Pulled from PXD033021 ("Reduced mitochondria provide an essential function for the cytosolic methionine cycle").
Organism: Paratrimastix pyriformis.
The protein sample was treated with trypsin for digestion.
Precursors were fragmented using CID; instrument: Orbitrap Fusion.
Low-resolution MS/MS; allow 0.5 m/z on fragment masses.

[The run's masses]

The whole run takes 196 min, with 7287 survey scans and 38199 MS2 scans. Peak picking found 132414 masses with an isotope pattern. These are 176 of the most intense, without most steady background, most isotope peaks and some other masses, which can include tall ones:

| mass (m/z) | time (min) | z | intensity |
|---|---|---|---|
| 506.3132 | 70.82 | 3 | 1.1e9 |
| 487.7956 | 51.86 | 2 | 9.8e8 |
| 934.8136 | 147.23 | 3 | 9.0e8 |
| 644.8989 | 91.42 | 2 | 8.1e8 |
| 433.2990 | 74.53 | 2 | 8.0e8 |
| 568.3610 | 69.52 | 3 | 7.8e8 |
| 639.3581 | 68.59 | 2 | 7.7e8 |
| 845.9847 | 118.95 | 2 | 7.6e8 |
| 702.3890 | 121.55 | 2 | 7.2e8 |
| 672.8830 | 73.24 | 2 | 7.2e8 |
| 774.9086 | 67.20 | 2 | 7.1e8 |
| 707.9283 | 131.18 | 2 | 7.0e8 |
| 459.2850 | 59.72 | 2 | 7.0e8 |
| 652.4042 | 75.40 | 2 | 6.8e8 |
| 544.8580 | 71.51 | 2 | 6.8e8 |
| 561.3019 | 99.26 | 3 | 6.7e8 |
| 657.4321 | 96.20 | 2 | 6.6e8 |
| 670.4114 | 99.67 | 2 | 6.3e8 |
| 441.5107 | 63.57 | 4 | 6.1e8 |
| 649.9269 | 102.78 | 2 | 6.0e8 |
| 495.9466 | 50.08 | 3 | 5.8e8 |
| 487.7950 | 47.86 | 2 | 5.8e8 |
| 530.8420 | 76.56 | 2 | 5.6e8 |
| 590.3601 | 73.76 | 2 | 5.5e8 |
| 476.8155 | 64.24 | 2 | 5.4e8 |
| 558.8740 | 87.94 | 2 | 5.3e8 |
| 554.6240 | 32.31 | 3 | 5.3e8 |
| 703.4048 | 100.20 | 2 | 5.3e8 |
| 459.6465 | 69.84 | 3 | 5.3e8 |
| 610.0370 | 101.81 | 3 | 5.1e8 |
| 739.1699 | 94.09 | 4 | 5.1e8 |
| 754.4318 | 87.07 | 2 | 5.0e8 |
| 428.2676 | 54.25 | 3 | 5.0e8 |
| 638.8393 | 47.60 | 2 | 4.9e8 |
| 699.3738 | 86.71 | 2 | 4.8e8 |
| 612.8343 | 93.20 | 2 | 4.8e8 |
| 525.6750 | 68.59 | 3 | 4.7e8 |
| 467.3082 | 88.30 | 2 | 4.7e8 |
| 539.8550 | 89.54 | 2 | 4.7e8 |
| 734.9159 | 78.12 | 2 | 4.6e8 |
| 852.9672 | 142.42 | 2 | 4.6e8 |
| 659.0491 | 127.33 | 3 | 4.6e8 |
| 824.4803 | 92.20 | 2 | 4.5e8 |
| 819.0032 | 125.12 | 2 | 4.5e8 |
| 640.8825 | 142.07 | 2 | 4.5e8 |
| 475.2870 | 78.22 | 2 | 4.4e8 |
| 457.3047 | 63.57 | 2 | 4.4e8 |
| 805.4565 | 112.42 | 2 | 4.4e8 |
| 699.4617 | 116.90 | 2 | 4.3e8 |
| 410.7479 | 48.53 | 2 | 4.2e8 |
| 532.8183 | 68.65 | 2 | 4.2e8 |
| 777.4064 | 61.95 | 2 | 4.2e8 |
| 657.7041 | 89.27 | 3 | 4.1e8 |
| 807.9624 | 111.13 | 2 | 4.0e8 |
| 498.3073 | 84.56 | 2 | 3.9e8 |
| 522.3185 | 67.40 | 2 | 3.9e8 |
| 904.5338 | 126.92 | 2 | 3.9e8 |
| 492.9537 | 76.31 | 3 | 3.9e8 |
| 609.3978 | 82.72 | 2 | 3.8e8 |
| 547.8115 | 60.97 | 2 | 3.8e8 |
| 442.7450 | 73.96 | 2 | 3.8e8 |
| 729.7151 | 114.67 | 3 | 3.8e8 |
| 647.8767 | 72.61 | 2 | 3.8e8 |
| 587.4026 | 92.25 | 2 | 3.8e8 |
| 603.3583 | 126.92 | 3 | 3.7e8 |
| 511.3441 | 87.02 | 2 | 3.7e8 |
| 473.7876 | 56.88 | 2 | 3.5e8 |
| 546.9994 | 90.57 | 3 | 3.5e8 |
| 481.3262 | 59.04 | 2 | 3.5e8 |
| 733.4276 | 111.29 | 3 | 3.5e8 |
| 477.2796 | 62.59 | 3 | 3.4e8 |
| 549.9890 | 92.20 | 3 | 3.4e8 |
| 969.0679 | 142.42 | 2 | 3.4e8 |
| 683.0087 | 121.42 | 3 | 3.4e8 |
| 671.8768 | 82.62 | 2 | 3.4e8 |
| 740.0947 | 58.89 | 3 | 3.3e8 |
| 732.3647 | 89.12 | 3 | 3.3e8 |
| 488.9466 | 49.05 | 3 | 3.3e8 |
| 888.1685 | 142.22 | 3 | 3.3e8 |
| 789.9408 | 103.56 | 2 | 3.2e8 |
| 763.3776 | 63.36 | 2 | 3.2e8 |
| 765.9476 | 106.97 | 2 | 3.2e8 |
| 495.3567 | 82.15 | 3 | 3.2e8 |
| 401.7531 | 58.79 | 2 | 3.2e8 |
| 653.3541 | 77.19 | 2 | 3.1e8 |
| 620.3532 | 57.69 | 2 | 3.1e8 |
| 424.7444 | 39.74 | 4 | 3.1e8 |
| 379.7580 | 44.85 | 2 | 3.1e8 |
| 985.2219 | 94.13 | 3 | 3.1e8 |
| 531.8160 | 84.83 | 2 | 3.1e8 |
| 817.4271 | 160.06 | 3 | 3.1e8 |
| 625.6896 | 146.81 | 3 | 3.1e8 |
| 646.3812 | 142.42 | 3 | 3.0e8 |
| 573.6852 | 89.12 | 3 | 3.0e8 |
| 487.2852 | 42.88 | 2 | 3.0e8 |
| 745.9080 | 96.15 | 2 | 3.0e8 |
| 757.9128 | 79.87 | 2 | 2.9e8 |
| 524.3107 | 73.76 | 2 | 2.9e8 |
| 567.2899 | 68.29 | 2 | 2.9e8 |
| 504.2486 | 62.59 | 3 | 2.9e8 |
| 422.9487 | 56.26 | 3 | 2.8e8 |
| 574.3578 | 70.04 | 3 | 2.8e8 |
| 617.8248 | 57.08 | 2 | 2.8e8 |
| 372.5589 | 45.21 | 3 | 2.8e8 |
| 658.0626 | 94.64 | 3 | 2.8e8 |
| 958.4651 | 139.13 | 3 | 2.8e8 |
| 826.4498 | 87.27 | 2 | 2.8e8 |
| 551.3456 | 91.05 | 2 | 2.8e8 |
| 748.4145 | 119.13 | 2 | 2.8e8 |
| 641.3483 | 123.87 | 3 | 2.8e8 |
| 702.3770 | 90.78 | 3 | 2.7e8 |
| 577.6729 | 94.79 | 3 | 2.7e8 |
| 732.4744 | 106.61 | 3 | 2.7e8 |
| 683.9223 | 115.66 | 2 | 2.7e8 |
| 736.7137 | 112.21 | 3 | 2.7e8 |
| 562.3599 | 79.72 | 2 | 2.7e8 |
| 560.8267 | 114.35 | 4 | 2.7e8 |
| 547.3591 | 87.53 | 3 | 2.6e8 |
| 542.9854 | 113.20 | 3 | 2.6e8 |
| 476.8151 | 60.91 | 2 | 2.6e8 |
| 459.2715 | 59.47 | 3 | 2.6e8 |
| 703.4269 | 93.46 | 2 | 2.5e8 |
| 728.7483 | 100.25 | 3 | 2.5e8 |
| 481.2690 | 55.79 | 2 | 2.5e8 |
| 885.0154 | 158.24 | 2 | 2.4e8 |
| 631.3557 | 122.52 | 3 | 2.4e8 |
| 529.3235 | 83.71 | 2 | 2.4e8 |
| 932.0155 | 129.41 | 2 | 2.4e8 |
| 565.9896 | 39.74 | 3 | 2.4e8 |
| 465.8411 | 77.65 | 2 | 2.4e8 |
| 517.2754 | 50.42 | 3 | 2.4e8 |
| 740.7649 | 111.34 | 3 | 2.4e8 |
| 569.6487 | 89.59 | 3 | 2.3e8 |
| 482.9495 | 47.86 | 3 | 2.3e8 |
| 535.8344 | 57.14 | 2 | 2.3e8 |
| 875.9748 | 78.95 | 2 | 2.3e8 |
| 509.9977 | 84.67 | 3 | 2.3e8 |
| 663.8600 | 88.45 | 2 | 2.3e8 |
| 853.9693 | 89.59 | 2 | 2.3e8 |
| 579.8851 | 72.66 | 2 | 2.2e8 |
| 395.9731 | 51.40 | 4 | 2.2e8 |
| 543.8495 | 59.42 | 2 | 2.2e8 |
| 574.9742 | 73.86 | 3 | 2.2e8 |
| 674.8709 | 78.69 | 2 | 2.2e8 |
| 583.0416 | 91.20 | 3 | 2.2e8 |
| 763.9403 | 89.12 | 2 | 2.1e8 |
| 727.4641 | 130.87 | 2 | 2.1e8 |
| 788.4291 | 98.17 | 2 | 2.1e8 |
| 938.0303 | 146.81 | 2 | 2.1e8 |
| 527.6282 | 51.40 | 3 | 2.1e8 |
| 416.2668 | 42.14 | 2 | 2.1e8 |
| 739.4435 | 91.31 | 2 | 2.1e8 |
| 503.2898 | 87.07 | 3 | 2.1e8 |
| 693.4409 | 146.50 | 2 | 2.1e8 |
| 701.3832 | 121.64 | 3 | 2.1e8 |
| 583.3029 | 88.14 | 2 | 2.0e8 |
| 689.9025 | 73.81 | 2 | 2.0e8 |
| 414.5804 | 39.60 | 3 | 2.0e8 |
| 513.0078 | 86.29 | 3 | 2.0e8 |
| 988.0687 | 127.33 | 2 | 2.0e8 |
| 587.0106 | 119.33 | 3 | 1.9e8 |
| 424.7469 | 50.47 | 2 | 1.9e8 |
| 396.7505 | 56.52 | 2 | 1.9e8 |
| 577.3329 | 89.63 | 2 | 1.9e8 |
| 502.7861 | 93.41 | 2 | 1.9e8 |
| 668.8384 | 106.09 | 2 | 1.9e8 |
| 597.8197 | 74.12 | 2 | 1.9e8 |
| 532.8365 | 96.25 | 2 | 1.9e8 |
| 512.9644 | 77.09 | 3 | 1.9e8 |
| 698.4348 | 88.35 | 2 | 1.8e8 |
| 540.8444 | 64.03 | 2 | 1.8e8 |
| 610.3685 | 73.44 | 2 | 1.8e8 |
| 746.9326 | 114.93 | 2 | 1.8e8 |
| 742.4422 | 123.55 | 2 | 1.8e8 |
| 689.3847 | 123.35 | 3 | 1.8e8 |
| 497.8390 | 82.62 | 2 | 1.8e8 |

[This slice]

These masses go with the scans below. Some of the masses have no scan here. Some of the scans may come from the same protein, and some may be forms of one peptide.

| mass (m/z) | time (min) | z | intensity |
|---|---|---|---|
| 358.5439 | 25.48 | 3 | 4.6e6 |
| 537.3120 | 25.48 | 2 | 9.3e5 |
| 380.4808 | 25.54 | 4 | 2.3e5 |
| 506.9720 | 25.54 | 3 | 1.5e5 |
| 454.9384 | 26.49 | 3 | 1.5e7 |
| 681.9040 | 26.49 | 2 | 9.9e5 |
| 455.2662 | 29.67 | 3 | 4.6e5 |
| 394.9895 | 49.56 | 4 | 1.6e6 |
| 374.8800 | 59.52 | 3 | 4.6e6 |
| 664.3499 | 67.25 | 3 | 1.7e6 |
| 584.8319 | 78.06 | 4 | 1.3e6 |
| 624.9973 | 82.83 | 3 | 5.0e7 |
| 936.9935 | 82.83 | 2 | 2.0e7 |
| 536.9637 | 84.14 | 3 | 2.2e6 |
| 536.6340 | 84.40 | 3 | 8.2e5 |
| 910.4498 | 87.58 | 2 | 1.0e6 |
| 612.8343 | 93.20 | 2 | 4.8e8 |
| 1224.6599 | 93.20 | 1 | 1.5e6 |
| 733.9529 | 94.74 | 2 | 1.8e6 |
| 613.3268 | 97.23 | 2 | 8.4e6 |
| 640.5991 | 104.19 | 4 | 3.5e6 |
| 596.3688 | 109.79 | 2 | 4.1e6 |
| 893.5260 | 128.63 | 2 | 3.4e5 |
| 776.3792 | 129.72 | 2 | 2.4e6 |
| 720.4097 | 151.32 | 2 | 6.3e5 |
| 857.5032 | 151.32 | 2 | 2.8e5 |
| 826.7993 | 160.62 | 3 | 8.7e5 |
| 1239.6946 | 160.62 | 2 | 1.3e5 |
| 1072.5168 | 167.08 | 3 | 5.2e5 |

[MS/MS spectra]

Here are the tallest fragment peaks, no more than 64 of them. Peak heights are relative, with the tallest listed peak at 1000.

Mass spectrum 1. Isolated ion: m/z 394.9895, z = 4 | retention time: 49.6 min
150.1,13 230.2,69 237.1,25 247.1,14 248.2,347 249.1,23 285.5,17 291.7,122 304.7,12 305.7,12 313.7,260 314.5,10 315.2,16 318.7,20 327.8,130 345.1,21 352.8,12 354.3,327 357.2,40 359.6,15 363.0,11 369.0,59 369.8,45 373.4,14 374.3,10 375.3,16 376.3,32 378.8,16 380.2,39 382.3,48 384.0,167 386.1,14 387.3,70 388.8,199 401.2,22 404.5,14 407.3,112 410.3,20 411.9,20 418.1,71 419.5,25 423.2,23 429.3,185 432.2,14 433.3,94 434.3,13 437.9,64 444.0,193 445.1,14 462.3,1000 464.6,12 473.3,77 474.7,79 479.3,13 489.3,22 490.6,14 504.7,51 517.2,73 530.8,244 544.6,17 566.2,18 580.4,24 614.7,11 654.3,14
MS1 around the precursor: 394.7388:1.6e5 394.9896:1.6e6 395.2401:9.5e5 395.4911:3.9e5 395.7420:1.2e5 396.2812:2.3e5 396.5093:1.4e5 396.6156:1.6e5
Assigned peaks:
y5^2+ 462.3
y6^3+ 354.3
y6^2+ 530.8
y4^2+ 388.8
b4^2+ 327.8
b6^2+ 474.7
y2 473.3
b3 517.2
b2 418.1
y1 376.3
y7^2+ 580.4
a3 489.3
Peptide call: (tmt)-TSVHFFRPK(tmt)
Certainty: 0.99
From: 60S ribosomal protein L25 (PAPYR_9730, A0ABQ8UET1)

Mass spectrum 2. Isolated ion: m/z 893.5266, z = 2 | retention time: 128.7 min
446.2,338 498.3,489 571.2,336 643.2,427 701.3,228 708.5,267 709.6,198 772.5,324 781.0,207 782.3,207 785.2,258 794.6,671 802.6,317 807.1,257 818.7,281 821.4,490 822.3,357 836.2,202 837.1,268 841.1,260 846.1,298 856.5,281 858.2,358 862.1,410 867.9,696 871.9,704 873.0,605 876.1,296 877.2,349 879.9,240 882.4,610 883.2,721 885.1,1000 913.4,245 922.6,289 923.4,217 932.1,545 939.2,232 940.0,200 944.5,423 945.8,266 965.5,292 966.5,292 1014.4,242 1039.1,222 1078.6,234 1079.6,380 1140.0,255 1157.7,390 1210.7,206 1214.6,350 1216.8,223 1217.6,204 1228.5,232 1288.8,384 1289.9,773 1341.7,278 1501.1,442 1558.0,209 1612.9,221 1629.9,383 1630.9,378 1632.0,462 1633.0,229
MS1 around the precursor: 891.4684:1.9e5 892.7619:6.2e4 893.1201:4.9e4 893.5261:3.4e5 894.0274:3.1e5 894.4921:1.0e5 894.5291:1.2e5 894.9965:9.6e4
Assigned peaks:
b6 821.4
b3 498.3
y11 1288.8
y8 965.5
b7 922.6
b5 708.5
y9 1078.6
y6 701.3
Peptide call: (tmt)-GPNPLLTYQAILTR
Certainty: 0.55
From: Calcium/calmodulin-dependent protein kinase kinase 2 (PAPYR_780, A0ABQ8UUG0), if the peptide is right

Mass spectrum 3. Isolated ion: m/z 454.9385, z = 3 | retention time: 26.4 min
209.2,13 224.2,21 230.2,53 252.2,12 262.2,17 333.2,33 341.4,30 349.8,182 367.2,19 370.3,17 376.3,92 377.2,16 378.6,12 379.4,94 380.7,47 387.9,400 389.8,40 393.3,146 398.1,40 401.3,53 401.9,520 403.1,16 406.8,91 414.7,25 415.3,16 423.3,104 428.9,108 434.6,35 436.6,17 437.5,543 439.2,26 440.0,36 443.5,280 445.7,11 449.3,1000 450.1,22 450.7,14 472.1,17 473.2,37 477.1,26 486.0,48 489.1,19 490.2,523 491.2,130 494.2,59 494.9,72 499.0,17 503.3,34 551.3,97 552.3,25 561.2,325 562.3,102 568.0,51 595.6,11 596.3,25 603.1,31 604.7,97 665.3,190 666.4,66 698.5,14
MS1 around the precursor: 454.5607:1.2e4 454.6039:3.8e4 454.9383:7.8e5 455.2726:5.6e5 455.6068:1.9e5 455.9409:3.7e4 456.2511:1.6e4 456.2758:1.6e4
Assigned peaks:
b6^2+ 437.5
y2 490.2
b5^2+ 401.9
y3 561.2
b4 665.3
y4^2+ 349.8
y2 13C 491.2
y3 13C 562.3
b3 551.3
y1 376.3
y5^2+ 406.8
b4 13C 666.4
b7^2+ 494.2
y2-NH3 473.2
b4^2+ 333.2
b3 13C 552.3
y1 13C 377.2
Peptide call: (tmt)-HAINHANK(tmt)
Certainty: 0.99
From: 60S ribosomal protein L25 (PAPYR_9730, A0ABQ8UET1)

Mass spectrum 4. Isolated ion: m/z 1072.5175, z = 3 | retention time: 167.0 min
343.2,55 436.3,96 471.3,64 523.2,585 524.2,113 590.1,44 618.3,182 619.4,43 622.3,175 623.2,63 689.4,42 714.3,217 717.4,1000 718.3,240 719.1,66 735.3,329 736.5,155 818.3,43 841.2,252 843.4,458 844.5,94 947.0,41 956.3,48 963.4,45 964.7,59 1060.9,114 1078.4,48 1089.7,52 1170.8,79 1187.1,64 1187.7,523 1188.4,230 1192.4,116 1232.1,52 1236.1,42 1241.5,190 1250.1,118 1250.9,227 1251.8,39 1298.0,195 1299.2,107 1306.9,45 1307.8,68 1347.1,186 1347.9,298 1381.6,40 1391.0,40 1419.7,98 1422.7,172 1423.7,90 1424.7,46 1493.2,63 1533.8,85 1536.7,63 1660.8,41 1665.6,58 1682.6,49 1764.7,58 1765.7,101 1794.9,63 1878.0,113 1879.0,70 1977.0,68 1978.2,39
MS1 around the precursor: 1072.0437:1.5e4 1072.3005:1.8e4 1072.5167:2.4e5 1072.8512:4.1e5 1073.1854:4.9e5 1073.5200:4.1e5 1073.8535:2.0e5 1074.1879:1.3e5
Assigned peaks:
b5 717.4
y5 523.2
y7 735.3
b13^2+ 841.2
b21^2+ 1298.0
b22^2+ 1347.1
b4 618.3
y6 622.3
y13 1422.7
y22^2+ 1250.1
y11 or y21-H2O^2+ 1192.4
b17-H2O^2+ or b17-NH3^2+ 1060.9
y5 13C 524.2
b11 1419.7
y4 436.3
y13 13C 1423.7
b12 1533.8
y12 1307.8
b3 471.3
b25^2+ 1493.2
y6 13C 623.2
b1 343.2
b20-H2O^2+ 1232.1
b8 1089.7
y10 1078.4
y9 963.4
b4 13C 619.4
a5 689.4
b23-H2O^2+ 1381.6
Peptide call: (tmt)-IGAFVPC(cam)DGC(cam)LNFIDDNDEVLVSGFGR
Certainty: 0.99
From: 40S ribosomal protein S23 (PAPYR_5331, A0ABQ8UK59)

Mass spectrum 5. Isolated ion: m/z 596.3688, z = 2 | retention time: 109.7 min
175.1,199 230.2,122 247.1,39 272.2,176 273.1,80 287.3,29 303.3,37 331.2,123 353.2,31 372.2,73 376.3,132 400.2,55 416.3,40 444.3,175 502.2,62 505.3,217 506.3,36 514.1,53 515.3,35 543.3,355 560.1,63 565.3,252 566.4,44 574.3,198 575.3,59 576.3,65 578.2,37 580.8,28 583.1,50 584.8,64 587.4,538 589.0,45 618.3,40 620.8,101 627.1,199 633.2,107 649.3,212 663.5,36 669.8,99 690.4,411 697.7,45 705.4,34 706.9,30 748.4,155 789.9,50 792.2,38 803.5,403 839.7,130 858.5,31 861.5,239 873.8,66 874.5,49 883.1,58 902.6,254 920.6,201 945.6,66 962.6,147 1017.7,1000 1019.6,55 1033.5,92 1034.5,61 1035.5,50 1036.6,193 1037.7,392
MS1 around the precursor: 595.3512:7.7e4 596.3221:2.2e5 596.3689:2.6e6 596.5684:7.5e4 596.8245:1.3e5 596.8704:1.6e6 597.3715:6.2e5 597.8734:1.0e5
Assigned peaks:
b7 1017.7
precursor-H2O^2+ 587.4
b4 690.4
b5 803.5
b3 543.3
b6 902.6
y7 861.5
y5 649.3
y1 175.1
b2 444.3
y6 748.4
b1 331.2
y3-NH3 372.2
a2 416.3
a1 303.3
Peptide call: (tmt)-TLVFIVDR
Certainty: 0.99
From: 60S ribosomal protein L25 (PAPYR_9730, A0ABQ8UET1)

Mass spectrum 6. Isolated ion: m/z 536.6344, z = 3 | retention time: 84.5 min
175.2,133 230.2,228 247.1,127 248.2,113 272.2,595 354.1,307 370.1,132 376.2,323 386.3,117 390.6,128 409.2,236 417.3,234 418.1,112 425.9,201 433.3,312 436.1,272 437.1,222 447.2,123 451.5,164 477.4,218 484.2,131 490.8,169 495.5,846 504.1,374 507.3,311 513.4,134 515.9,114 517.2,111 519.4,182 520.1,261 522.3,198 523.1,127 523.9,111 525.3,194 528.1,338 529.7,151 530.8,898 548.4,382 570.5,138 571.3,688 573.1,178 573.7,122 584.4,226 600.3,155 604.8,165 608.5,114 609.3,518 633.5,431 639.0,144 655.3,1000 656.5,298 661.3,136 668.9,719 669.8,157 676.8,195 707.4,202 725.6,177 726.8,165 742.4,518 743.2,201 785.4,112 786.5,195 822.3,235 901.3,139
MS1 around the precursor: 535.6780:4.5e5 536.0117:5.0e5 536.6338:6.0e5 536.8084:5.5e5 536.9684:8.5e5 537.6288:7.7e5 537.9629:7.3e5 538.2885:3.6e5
Assigned peaks:
b5 655.3
precursor-H2O^3+ 530.8
b11^2+ 668.9
y2 272.2
y10^2+ 548.4
y6^2+ 354.1
b5 13C 656.5
y3 409.2
y7 822.3
b4 584.4
y8^2+ 477.4
y6 707.4
y4 522.3
b6 786.5
y11^2+ 604.8
b7^2+ 451.5
b10^2+ 600.3
b3 513.4
y1 175.2
Peptide call: (tmt)-AVLAAMDGQLHPR
Certainty: 0.99
From: Pre-rRNA-processing protein RIX1 N-terminal domain-containing protein (PAPYR_251, A0ABQ8UVU8)

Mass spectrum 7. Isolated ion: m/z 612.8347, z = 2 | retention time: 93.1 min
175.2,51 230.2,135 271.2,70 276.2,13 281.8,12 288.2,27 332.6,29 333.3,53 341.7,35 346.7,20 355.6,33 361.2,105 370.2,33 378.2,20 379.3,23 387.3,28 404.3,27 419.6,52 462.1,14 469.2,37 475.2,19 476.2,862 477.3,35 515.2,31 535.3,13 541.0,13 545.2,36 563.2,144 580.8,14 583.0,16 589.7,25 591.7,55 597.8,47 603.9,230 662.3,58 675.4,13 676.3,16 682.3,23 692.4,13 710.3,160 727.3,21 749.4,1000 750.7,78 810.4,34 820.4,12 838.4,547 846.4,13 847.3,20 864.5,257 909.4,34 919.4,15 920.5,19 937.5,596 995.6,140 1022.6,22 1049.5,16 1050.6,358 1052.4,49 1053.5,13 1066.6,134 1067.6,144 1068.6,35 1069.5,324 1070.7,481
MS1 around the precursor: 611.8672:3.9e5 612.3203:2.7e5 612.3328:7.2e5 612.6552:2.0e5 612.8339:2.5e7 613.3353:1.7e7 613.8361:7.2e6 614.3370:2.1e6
Assigned peaks:
y6 749.4
b2 476.2
b6 937.5
b5 838.4
b7 1050.6
y7 864.5
precursor-H2O^2+ 603.9
b4 710.3
b3 563.2
b1 361.2
y2-NH3 271.2
y5 662.3
a1 333.3
y1 175.2
b3-H2O 545.2
b2 13C 477.3
a6 909.4
a5 810.4
y3-NH3 370.2
y4 515.2
y3 387.3
y2 288.2
a4 682.3
a7 1022.6
Peptide call: (tmt)-MDSFQVIR
Certainty: 0.99
From: 60S ribosomal protein L25 (PAPYR_9730, A0ABQ8UET1)

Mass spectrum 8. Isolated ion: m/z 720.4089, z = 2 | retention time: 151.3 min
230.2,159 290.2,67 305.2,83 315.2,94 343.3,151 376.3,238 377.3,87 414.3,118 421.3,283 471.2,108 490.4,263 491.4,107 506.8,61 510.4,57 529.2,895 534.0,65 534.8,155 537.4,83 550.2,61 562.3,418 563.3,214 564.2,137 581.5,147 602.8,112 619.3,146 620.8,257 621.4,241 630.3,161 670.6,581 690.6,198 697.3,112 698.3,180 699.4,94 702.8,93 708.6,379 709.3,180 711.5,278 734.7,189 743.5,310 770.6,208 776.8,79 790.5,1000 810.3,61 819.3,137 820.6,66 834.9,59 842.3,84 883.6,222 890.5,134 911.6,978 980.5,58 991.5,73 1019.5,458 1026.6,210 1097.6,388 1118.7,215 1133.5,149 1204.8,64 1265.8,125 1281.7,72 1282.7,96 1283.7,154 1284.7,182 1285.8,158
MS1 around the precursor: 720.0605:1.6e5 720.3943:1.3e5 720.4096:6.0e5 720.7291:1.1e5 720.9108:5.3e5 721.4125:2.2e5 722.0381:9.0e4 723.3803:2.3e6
Assigned peaks:
y7 911.6
b3 529.2
b7 1019.5
y9 1097.6
b5 743.5
y3 421.3
precursor-H2O^2+ 711.5
b8 1118.7
y8 1026.6
b4 630.3
b1 343.3
b6 890.5
b9 1265.8
b2 414.3
y5 697.3
a1 315.2
y2-NH3 305.2
y4 550.2
Peptide call: (tmt)-LADTLFEVFR
Certainty: 0.99
From: Uncharacterized protein (PAPYR_5586, A0ABQ8UK74)

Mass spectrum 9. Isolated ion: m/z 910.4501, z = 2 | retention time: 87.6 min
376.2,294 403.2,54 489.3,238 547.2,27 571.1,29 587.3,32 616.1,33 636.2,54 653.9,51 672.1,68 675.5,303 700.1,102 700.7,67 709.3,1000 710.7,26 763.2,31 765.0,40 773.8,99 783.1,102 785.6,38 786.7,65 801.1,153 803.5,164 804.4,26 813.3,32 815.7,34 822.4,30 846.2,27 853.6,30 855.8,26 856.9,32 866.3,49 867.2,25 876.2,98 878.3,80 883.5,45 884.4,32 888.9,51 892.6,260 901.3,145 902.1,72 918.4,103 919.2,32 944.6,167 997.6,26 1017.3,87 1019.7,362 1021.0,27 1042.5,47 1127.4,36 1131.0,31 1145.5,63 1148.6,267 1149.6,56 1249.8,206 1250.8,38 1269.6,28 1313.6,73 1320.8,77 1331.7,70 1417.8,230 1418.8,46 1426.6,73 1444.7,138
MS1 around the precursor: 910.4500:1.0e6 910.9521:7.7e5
Assigned peaks:
y10^2+ 709.3
y6 1019.7
y3 675.5
y1 376.2
y7 1148.6
y2 489.3
y10 1417.8
y8 1249.8
y4 803.5
b8 801.1
b13 1444.7
y5 918.4
b8-H2O 783.1
y11^2+ 773.8
b10 1017.3
y9 1320.8
b12-H2O 1313.6
b13-H2O 1426.6
b12 1331.7
b7 672.1
b11 1145.5
y7 13C 1149.6
b4 403.2
y10 13C 1418.8
y8 13C 1250.8
b11-H2O 1127.4
y5 13C 919.2
b6 571.1
y4 13C 804.4
Peptide call: TGDEPATETDQWLK(tmt)
Certainty: 0.99
From: Translocon-associated protein TRAP alpha subunit (PAPYR_4285, A0ABQ8UK14)

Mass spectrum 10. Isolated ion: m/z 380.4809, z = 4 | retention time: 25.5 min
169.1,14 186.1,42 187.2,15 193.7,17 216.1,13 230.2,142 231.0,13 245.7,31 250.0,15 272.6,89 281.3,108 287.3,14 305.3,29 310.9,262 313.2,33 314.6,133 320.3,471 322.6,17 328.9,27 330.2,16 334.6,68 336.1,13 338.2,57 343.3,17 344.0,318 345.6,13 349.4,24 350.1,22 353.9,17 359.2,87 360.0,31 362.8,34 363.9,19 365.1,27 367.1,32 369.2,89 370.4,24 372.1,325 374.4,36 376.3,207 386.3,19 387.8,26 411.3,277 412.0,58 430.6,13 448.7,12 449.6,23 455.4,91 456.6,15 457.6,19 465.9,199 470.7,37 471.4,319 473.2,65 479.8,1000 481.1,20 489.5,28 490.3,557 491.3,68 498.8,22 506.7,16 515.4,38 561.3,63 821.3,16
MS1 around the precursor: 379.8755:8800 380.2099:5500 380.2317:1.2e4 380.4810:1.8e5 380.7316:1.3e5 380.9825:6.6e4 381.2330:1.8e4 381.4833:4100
Relative to scan 3, this peptide measures about 156.10 Da heavier. Shared peaks include scan 3's y1, y2 and y3. Moved by the same mass, divided by the ion's charge: that scan's b4^2+ to 411.3 (b5^2+ here), b5^2+ to 479.8 (b6^2+ here), b6^2+ to 515.4 (b7^2+ here).
Assigned peaks:
b6^2+ 479.8
y2 490.3
b6^3+ 320.3
b7^3+ 344.0
b5^2+ 411.3
y1 376.3
y3^2+ 281.3
y1-NH3 359.2
y2 13C 491.3
y3 561.3
b7^2+ 515.4
y2^2+ 245.7
y7^2+ 498.8
Peptide call: (tmt)-RHAINHANK(tmt)
Certainty: 0.90
From: 60S ribosomal protein L25 (PAPYR_9730, A0ABQ8UET1)

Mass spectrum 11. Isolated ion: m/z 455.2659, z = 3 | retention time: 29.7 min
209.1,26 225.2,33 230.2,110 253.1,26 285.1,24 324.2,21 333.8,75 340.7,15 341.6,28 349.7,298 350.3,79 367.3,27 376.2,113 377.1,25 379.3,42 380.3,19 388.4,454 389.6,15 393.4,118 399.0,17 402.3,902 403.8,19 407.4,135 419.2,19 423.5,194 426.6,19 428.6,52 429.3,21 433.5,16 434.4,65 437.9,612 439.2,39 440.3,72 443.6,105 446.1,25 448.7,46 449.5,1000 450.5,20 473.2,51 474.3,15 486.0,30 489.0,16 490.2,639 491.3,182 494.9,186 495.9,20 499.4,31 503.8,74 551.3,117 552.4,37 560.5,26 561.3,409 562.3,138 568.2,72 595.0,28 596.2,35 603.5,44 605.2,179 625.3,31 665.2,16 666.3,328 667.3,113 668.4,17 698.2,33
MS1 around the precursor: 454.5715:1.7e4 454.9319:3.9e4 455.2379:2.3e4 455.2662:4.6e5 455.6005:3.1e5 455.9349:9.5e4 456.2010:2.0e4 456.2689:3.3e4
Compared with scan 3, the neutral mass is about 0.98 Da heavier. Shared peaks include scan 3's b3, b5^2+, b6^2+, y1, y2, y3 and y4^2+.
Assigned peaks:
precursor-H2O^3+ 449.5
b5^2+ 402.3
y2 490.2
b6^2+ 437.9
y3 561.3
b4 666.3
y4^2+ 349.7
b7^2+ 494.9
y2 13C 491.3
y3 13C 562.3
y5^2+ 407.4
b3 551.3
y1 376.2
b4 13C 667.3
b3 13C 552.4
y1 13C 377.1
Peptide call: (tmt)-HAIN(deam)HANK(tmt)
Certainty: 0.75
From: 60S ribosomal protein L25 (PAPYR_9730, A0ABQ8UET1), if the peptide is right

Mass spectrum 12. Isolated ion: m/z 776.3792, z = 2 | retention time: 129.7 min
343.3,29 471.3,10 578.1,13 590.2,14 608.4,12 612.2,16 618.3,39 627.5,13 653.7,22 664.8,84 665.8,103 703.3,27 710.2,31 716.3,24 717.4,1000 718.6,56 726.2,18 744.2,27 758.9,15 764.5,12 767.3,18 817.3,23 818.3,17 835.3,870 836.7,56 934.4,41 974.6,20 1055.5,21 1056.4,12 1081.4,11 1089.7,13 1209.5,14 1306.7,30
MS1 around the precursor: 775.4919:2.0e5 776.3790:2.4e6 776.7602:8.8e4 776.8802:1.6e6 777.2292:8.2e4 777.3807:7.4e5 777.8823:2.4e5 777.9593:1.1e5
Against scan 4, this peptide measures about 1663.79 Da lighter. Shared peaks include that scan's b1, b3, b4 and b5.
Assigned peaks:
b5 717.4
y7 835.3
y8 934.4
b4 618.3
b10 1306.7
b1 343.3
y7-H2O 817.3
b3 471.3
Peptide call: (tmt)-IGAFVPC(cam)DGC(cam)LN
Certainty: 0.99
From: 40S ribosomal protein S23 (PAPYR_5331, A0ABQ8UK59)

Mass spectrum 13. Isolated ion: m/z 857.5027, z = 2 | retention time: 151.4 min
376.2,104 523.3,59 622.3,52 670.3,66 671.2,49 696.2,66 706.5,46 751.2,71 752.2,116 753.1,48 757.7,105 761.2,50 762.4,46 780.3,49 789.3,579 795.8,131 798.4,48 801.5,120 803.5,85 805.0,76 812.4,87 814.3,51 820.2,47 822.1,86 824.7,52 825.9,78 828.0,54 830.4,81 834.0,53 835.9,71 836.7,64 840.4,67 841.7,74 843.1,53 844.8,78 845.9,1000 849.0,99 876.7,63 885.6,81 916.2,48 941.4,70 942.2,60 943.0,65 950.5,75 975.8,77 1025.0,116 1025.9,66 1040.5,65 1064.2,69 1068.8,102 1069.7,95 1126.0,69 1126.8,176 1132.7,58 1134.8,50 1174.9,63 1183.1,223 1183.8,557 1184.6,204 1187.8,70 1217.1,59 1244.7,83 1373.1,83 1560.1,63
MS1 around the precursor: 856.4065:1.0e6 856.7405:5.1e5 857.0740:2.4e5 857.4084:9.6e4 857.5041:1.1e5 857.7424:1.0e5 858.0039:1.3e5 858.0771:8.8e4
Assigned peaks: -
Peptide call: no reliable match

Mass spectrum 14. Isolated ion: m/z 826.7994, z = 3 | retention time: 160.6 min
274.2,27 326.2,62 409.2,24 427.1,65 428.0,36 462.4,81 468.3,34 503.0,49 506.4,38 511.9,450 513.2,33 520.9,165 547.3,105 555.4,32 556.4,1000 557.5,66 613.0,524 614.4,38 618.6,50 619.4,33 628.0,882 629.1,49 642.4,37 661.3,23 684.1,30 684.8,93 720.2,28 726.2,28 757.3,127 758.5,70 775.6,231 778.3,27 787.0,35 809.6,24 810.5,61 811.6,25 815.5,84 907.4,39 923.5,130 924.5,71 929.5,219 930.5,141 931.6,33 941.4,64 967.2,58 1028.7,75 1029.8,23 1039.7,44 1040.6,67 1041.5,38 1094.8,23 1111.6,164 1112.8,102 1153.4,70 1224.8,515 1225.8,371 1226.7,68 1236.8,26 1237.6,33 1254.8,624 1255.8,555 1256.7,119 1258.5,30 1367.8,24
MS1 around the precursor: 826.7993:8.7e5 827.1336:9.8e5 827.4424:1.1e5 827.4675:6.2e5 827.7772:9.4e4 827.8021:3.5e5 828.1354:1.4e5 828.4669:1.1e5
Assigned peaks:
b9^2+ 556.4
y11^2+ 628.0
y11 1254.8
y11 13C 1255.8
b10^2+ 613.0
b10 1224.8
b10 13C 1225.8
b13^2+ 775.6
y8 929.5
b8^2+ 520.9
b9 1111.6
y8 13C 930.5
b7-H2O 923.5
b5 757.3
y4 547.3
b9 13C 1112.8
y12^2+ 684.8
y9 1028.7
b7-H2O 13C 924.5
b8 1040.6
b7 941.4
y7-H2O 810.5
b8 13C 1041.5
b4 642.4
y13^2+ 720.2
b12^2+ 726.2
y2 274.2
y7-H2O 13C 811.6
y12 1367.8
y9 13C 1029.8
Peptide call: (tmt)-VLAEDPSVALPEVTPLASWVR
Certainty: 0.99
From: Pre-rRNA-processing protein RIX1 N-terminal domain-containing protein (PAPYR_251, A0ABQ8UVU8)

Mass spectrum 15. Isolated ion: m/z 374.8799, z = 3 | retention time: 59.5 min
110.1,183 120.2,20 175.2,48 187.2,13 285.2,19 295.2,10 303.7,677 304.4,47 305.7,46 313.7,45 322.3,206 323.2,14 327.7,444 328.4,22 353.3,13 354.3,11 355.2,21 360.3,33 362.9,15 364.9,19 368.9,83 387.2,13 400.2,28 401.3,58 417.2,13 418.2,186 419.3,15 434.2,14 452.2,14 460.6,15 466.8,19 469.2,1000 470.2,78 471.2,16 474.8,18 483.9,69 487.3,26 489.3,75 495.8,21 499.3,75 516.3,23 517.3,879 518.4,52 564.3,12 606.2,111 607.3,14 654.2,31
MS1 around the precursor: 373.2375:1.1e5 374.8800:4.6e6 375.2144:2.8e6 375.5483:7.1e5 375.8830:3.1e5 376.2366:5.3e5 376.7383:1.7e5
Compared with scan 1, the neutral mass is about 454.31 Da lighter. Recurring here: scan 1's b2, b3 and b4^2+. Shifted by that mass, divided by the ion's charge: that scan's y6^2+ to 303.7 (y4^2+ here).
Assigned peaks:
y3 469.2
b3 517.3
y4^2+ 303.7
b4^2+ 327.7
y2 322.3
b2 418.2
immonium H 110.1
y4 606.2
precursor-H2O^3+ 368.9
y3 13C 470.2
a3 489.3
b3-H2O 499.3
b3 13C 518.4
y1 175.2
b4 654.2
b2-H2O 400.2
b2 13C 419.3
y4 13C 607.3
Peptide call: (tmt)-TSVHFFR
Certainty: 0.99
From: 60S ribosomal protein L25 (PAPYR_9730, A0ABQ8UET1)

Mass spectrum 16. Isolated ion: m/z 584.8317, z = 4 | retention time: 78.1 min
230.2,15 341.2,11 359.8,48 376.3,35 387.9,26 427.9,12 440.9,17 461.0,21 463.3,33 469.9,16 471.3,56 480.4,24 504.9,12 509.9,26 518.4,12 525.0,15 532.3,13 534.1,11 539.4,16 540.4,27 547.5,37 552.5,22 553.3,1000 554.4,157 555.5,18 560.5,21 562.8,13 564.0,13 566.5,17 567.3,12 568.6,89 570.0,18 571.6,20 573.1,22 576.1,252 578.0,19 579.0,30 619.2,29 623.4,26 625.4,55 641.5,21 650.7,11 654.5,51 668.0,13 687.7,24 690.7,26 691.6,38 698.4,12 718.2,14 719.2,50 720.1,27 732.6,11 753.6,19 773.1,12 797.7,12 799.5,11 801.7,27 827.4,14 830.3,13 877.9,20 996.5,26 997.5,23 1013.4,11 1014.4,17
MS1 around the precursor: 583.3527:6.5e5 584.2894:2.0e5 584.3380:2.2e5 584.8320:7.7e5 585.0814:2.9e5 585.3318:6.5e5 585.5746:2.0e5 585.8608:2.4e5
Assigned peaks: -
Peptide call: no confident match

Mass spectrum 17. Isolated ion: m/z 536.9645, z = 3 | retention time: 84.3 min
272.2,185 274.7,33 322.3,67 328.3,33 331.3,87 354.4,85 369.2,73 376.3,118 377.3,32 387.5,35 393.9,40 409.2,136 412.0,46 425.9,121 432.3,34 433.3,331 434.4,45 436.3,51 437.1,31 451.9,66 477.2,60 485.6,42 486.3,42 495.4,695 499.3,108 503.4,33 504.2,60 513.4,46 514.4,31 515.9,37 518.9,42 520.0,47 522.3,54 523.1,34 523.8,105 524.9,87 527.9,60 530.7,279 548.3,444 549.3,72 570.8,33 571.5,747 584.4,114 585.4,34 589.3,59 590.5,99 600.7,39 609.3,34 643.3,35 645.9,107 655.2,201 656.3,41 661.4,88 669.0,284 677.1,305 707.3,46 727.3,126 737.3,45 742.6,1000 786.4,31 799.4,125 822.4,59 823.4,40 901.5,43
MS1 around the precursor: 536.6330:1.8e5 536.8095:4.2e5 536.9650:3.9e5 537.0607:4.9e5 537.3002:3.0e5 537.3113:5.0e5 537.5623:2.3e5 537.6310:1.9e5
Assigned peaks:
b3-H2O 495.4
y10^2+ 548.3
b11^2+ 669.0
precursor-H2O^3+ 530.7
b5 655.2
y2 272.2
y3 409.2
b4 584.4
y6^2+ 354.4
y8^2+ 477.2
y7 822.4
y4 522.3
b3 513.4
y6 707.3
b7 901.5
b5 13C 656.3
y7 13C 823.4
b4 13C 585.4
b6 786.4
Peptide call: (tmt)-AVLAAMDGQLHPR at M+1
Certainty: 0.85
From: Pre-rRNA-processing protein RIX1 N-terminal domain-containing protein (PAPYR_251, A0ABQ8UVU8)

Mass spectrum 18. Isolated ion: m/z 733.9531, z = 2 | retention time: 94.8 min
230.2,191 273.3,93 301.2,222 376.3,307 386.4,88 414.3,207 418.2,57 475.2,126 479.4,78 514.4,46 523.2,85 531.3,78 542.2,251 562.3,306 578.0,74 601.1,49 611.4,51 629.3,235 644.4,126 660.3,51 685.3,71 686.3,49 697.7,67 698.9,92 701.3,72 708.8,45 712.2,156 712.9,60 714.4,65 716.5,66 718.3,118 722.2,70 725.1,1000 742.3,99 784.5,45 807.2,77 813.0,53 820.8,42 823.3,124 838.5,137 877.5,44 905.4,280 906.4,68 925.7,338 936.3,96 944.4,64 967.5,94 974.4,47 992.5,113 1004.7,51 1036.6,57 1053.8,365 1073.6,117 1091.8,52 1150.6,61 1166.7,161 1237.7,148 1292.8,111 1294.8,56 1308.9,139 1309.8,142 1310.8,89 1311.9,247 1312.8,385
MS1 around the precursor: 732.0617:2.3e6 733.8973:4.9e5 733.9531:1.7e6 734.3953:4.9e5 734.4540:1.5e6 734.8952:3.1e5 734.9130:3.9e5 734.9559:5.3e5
Assigned peaks:
precursor-H2O^2+ 725.1
y7 1053.8
y6 925.7
y1 376.3
y3 562.3
b6 905.4
b3 542.2
b4 629.3
b1 301.2
b2 414.3
y8 1166.7
y5 838.5
y2 475.2
b8-H2O 1073.6
b7 992.5
b5 742.3
a1 273.3
a2 386.4
b6 13C 906.4
a5 714.4
y7-NH3 1036.6
b8 1091.8
b4-H2O 611.4
b7-H2O 974.4
a3 514.4
a6 877.5
Peptide call: (tmt)-AIQSLYSVK(tmt)
Certainty: 0.99
From: 60S ribosomal protein L25 (PAPYR_9730, A0ABQ8UET1)

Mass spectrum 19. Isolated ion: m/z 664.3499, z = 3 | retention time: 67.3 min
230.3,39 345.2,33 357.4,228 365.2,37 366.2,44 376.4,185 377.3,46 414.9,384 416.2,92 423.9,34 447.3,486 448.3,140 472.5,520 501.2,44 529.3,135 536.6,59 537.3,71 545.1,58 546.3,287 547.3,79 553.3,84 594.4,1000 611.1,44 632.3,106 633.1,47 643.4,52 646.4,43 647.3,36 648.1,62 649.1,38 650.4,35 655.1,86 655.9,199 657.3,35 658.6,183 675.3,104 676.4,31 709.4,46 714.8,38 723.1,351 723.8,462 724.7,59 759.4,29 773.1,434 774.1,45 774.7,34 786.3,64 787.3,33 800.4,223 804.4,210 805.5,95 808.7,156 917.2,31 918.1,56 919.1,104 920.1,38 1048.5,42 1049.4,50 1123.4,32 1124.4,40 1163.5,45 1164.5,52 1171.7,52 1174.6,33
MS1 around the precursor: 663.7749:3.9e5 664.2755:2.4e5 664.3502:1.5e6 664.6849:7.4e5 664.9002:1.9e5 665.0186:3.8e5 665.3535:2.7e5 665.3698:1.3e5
Assigned peaks:
b8^2+ 594.4
b6^2+ 472.5
y2 447.3
b10^2+ 723.8
b11^2+ 773.1
b5^2+ 414.9
y3 546.3
b4^2+ 357.4
a5 800.4
y5 804.4
y1 376.4
b12^2+ 808.7
y2 13C 448.3
y3-NH3 529.3
y4 675.3
y5 13C 805.5
y3 13C 547.3
y5-H2O 786.3
b7^2+ 536.6
y1 13C 377.3
y8 1163.5
y7 1048.5
y4-H2O 657.3
y4 13C 676.4
Peptide call: (tmt)-RVLDDDEDEEVAK(tmt)
Certainty: 0.99
From: Uncharacterized protein (PAPYR_8037, A0ABQ8UFK5)

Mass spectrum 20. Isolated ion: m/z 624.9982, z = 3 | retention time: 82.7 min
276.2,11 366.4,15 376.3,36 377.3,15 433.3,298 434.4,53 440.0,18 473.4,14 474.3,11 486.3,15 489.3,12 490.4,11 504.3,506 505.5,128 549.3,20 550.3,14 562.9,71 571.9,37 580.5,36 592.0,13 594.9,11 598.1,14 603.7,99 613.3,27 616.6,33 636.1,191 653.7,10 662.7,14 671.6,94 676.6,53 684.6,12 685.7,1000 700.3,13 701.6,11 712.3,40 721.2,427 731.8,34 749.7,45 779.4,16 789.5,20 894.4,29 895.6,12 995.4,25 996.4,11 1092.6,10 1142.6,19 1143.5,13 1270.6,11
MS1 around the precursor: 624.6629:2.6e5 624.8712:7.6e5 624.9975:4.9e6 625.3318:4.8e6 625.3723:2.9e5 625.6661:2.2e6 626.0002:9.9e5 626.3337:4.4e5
Assigned peaks:
b10^2+ 685.7
y3 504.3
b11^2+ 721.2
y2 433.3
b9^2+ 636.1
y3 13C 505.5
b8-H2O^2+ 562.9
y2 13C 434.4
b12^2+ 749.7
b8^2+ 571.9
y1 376.3
b4 616.6
b6 894.4
b7 995.4
b8 1142.6
b8 13C 1143.5
b6 13C 895.6
b7 13C 996.4
Peptide call: (tmt)-LTGDYDTM(ox)QVAGK(tmt)
Certainty: 0.99
From: 60S ribosomal protein L25 (PAPYR_9730, A0ABQ8UET1)

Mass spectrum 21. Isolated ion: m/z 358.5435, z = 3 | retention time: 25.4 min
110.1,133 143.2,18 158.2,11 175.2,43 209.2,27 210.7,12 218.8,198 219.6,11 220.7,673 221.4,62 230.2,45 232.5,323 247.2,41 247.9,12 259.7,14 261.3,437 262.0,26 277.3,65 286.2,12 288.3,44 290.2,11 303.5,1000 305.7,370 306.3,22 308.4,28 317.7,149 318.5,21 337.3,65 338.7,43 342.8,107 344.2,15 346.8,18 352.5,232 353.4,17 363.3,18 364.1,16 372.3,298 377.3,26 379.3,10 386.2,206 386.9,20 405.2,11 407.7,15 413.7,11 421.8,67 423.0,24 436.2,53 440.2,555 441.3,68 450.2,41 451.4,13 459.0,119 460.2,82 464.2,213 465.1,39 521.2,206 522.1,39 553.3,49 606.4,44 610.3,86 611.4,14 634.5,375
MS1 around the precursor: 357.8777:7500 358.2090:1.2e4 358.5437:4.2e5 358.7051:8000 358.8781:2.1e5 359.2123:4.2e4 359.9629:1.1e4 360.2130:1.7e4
Assigned peaks:
y4^2+ 220.7
y4 440.2
b3^2+ 261.3
b4 634.5
y6^2+ 305.7
b2^2+ 232.5
precursor-H2O^3+ 352.5
b2 464.2
b5^2+ 386.2
b3 521.2
b4^2+ 317.7
immonium H 110.1
y6 610.3
y4 13C 441.3
b6^2+ 421.8
y5^2+ 277.3
a2 436.2
y5 553.3
y1 175.2
b3 13C 522.1
b2 13C 465.1
y6 13C 611.4
Peptide call: (tmt)-PHGLHAGR
Certainty: 0.99
From: 40S ribosomal protein S23 (PAPYR_5331, A0ABQ8UK59)

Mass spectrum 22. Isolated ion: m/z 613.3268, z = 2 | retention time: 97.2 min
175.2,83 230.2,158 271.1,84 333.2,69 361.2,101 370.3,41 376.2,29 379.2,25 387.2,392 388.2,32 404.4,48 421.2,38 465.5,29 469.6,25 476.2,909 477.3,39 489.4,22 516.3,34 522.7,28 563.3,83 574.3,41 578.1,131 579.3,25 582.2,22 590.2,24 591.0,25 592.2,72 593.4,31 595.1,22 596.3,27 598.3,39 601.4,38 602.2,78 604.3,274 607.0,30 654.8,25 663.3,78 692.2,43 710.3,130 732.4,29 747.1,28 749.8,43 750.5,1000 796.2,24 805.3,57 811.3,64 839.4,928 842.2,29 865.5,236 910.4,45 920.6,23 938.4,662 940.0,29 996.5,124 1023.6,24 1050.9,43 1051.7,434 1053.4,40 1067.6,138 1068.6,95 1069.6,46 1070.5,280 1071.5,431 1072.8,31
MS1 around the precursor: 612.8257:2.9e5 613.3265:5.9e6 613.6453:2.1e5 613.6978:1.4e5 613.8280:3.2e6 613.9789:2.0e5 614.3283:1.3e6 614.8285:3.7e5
Relative to scan 7, this peptide measures about 0.98 Da heavier. Shared peaks include scan 7's b1, b2, b3, b4, y1 and y3.
Assigned peaks:
y6 750.5
b5 839.4
b2 476.2
b6 938.4
b7 1051.7
y3 387.2
precursor-H2O^2+ 604.3
y7 865.5
b4 710.3
b1 361.2
y2-NH3 271.1
b3 563.3
y1 175.2
y5 663.3
a1 333.2
y3-NH3 370.3
b2 13C 477.3
y4 516.3
y3 13C 388.2
y6-H2O 732.4
a7 1023.6
Peptide call: (tmt)-MDSFQ(deam)VIR
Certainty: 0.99
From: 60S ribosomal protein L25 (PAPYR_9730, A0ABQ8UET1)

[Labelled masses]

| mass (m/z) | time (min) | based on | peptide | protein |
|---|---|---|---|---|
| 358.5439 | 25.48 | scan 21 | (tmt)-PHGLHAGR | 40S ribosomal protein S23 (A0ABQ8UK59) |
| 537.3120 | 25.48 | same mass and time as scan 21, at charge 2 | (tmt)-PHGLHAGR | 40S ribosomal protein S23 (A0ABQ8UK59) |
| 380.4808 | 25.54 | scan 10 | (tmt)-RHAINHANK(tmt) | 60S ribosomal protein L25 (A0ABQ8UET1) |
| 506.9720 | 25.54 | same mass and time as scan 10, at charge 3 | (tmt)-RHAINHANK(tmt) | 60S ribosomal protein L25 (A0ABQ8UET1) |
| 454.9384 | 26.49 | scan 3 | (tmt)-HAINHANK(tmt) | 60S ribosomal protein L25 (A0ABQ8UET1) |
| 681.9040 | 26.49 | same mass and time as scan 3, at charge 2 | (tmt)-HAINHANK(tmt) | 60S ribosomal protein L25 (A0ABQ8UET1) |
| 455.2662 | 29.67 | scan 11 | (tmt)-HAIN(deam)HANK(tmt) (uncertain) | 60S ribosomal protein L25 (A0ABQ8UET1), if the peptide is right |
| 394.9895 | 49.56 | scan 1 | (tmt)-TSVHFFRPK(tmt) | 60S ribosomal protein L25 (A0ABQ8UET1) |
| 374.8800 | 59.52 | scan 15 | (tmt)-TSVHFFR | 60S ribosomal protein L25 (A0ABQ8UET1) |
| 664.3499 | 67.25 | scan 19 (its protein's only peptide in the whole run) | (tmt)-RVLDDDEDEEVAK(tmt) | Uncharacterized protein (A0ABQ8UFK5) (rests on one peptide) |
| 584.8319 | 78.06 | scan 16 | unassigned | - |
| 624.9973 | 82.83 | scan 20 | (tmt)-LTGDYDTM(ox)QVAGK(tmt) | 60S ribosomal protein L25 (A0ABQ8UET1) |
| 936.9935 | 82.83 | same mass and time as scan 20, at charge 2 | (tmt)-LTGDYDTM(ox)QVAGK(tmt) | 60S ribosomal protein L25 (A0ABQ8UET1) |
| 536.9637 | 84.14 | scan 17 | (tmt)-AVLAAMDGQLHPR at M+1 | Pre-rRNA-processing protein RIX1 N-terminal domain-containing protein (A0ABQ8UVU8) |
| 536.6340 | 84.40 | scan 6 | (tmt)-AVLAAMDGQLHPR | Pre-rRNA-processing protein RIX1 N-terminal domain-containing protein (A0ABQ8UVU8) |
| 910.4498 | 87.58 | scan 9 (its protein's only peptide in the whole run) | TGDEPATETDQWLK(tmt) | Translocon-associated protein TRAP alpha subunit (A0ABQ8UK14) (rests on one peptide) |
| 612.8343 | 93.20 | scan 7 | (tmt)-MDSFQVIR | 60S ribosomal protein L25 (A0ABQ8UET1) |
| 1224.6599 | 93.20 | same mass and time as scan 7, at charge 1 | (tmt)-MDSFQVIR | 60S ribosomal protein L25 (A0ABQ8UET1) |
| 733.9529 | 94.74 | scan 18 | (tmt)-AIQSLYSVK(tmt) | 60S ribosomal protein L25 (A0ABQ8UET1) |
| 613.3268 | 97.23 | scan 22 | (tmt)-MDSFQ(deam)VIR | 60S ribosomal protein L25 (A0ABQ8UET1) |
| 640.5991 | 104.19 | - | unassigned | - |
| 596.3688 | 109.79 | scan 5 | (tmt)-TLVFIVDR | 60S ribosomal protein L25 (A0ABQ8UET1) |
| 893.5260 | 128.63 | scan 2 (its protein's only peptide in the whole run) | (tmt)-GPNPLLTYQAILTR (uncertain) | Calcium/calmodulin-dependent protein kinase kinase 2 (A0ABQ8UUG0), if the peptide is right (rests on one peptide) |
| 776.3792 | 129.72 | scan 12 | (tmt)-IGAFVPC(cam)DGC(cam)LN | 40S ribosomal protein S23 (A0ABQ8UK59) |
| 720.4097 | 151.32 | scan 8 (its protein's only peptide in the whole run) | (tmt)-LADTLFEVFR | Uncharacterized protein (A0ABQ8UK74) (rests on one peptide) |
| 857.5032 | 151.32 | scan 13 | unassigned | - |
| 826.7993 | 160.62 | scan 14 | (tmt)-VLAEDPSVALPEVTPLASWVR | Pre-rRNA-processing protein RIX1 N-terminal domain-containing protein (A0ABQ8UVU8) |
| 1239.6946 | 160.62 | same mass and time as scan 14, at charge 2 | (tmt)-VLAEDPSVALPEVTPLASWVR | Pre-rRNA-processing protein RIX1 N-terminal domain-containing protein (A0ABQ8UVU8) |
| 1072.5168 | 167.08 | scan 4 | (tmt)-IGAFVPC(cam)DGC(cam)LNFIDDNDEVLVSGFGR | 40S ribosomal protein S23 (A0ABQ8UK59) |

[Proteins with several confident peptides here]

- Scans 1, 3, 5, 7, 10, 15, 18, 20 and 22: 8 peptides of 60S ribosomal protein L25 (PAPYR_9730, A0ABQ8UET1). These scans cover residues 16-24, 36-52, 69-76, 86-94 and 114-126 of its 130 residues. Scan 11 may belong here too.
- Scans 4, 12 and 21: 3 peptides of 40S ribosomal protein S23 (PAPYR_5331, A0ABQ8UK59). These scans cover residues 517-524 and 594-620 of its 656 residues.
- Scans 6, 14 and 17: 2 peptides of Pre-rRNA-processing protein RIX1 N-terminal domain-containing protein (PAPYR_251, A0ABQ8UVU8). These scans cover residues 121-141 and 738-750 of its 953 residues.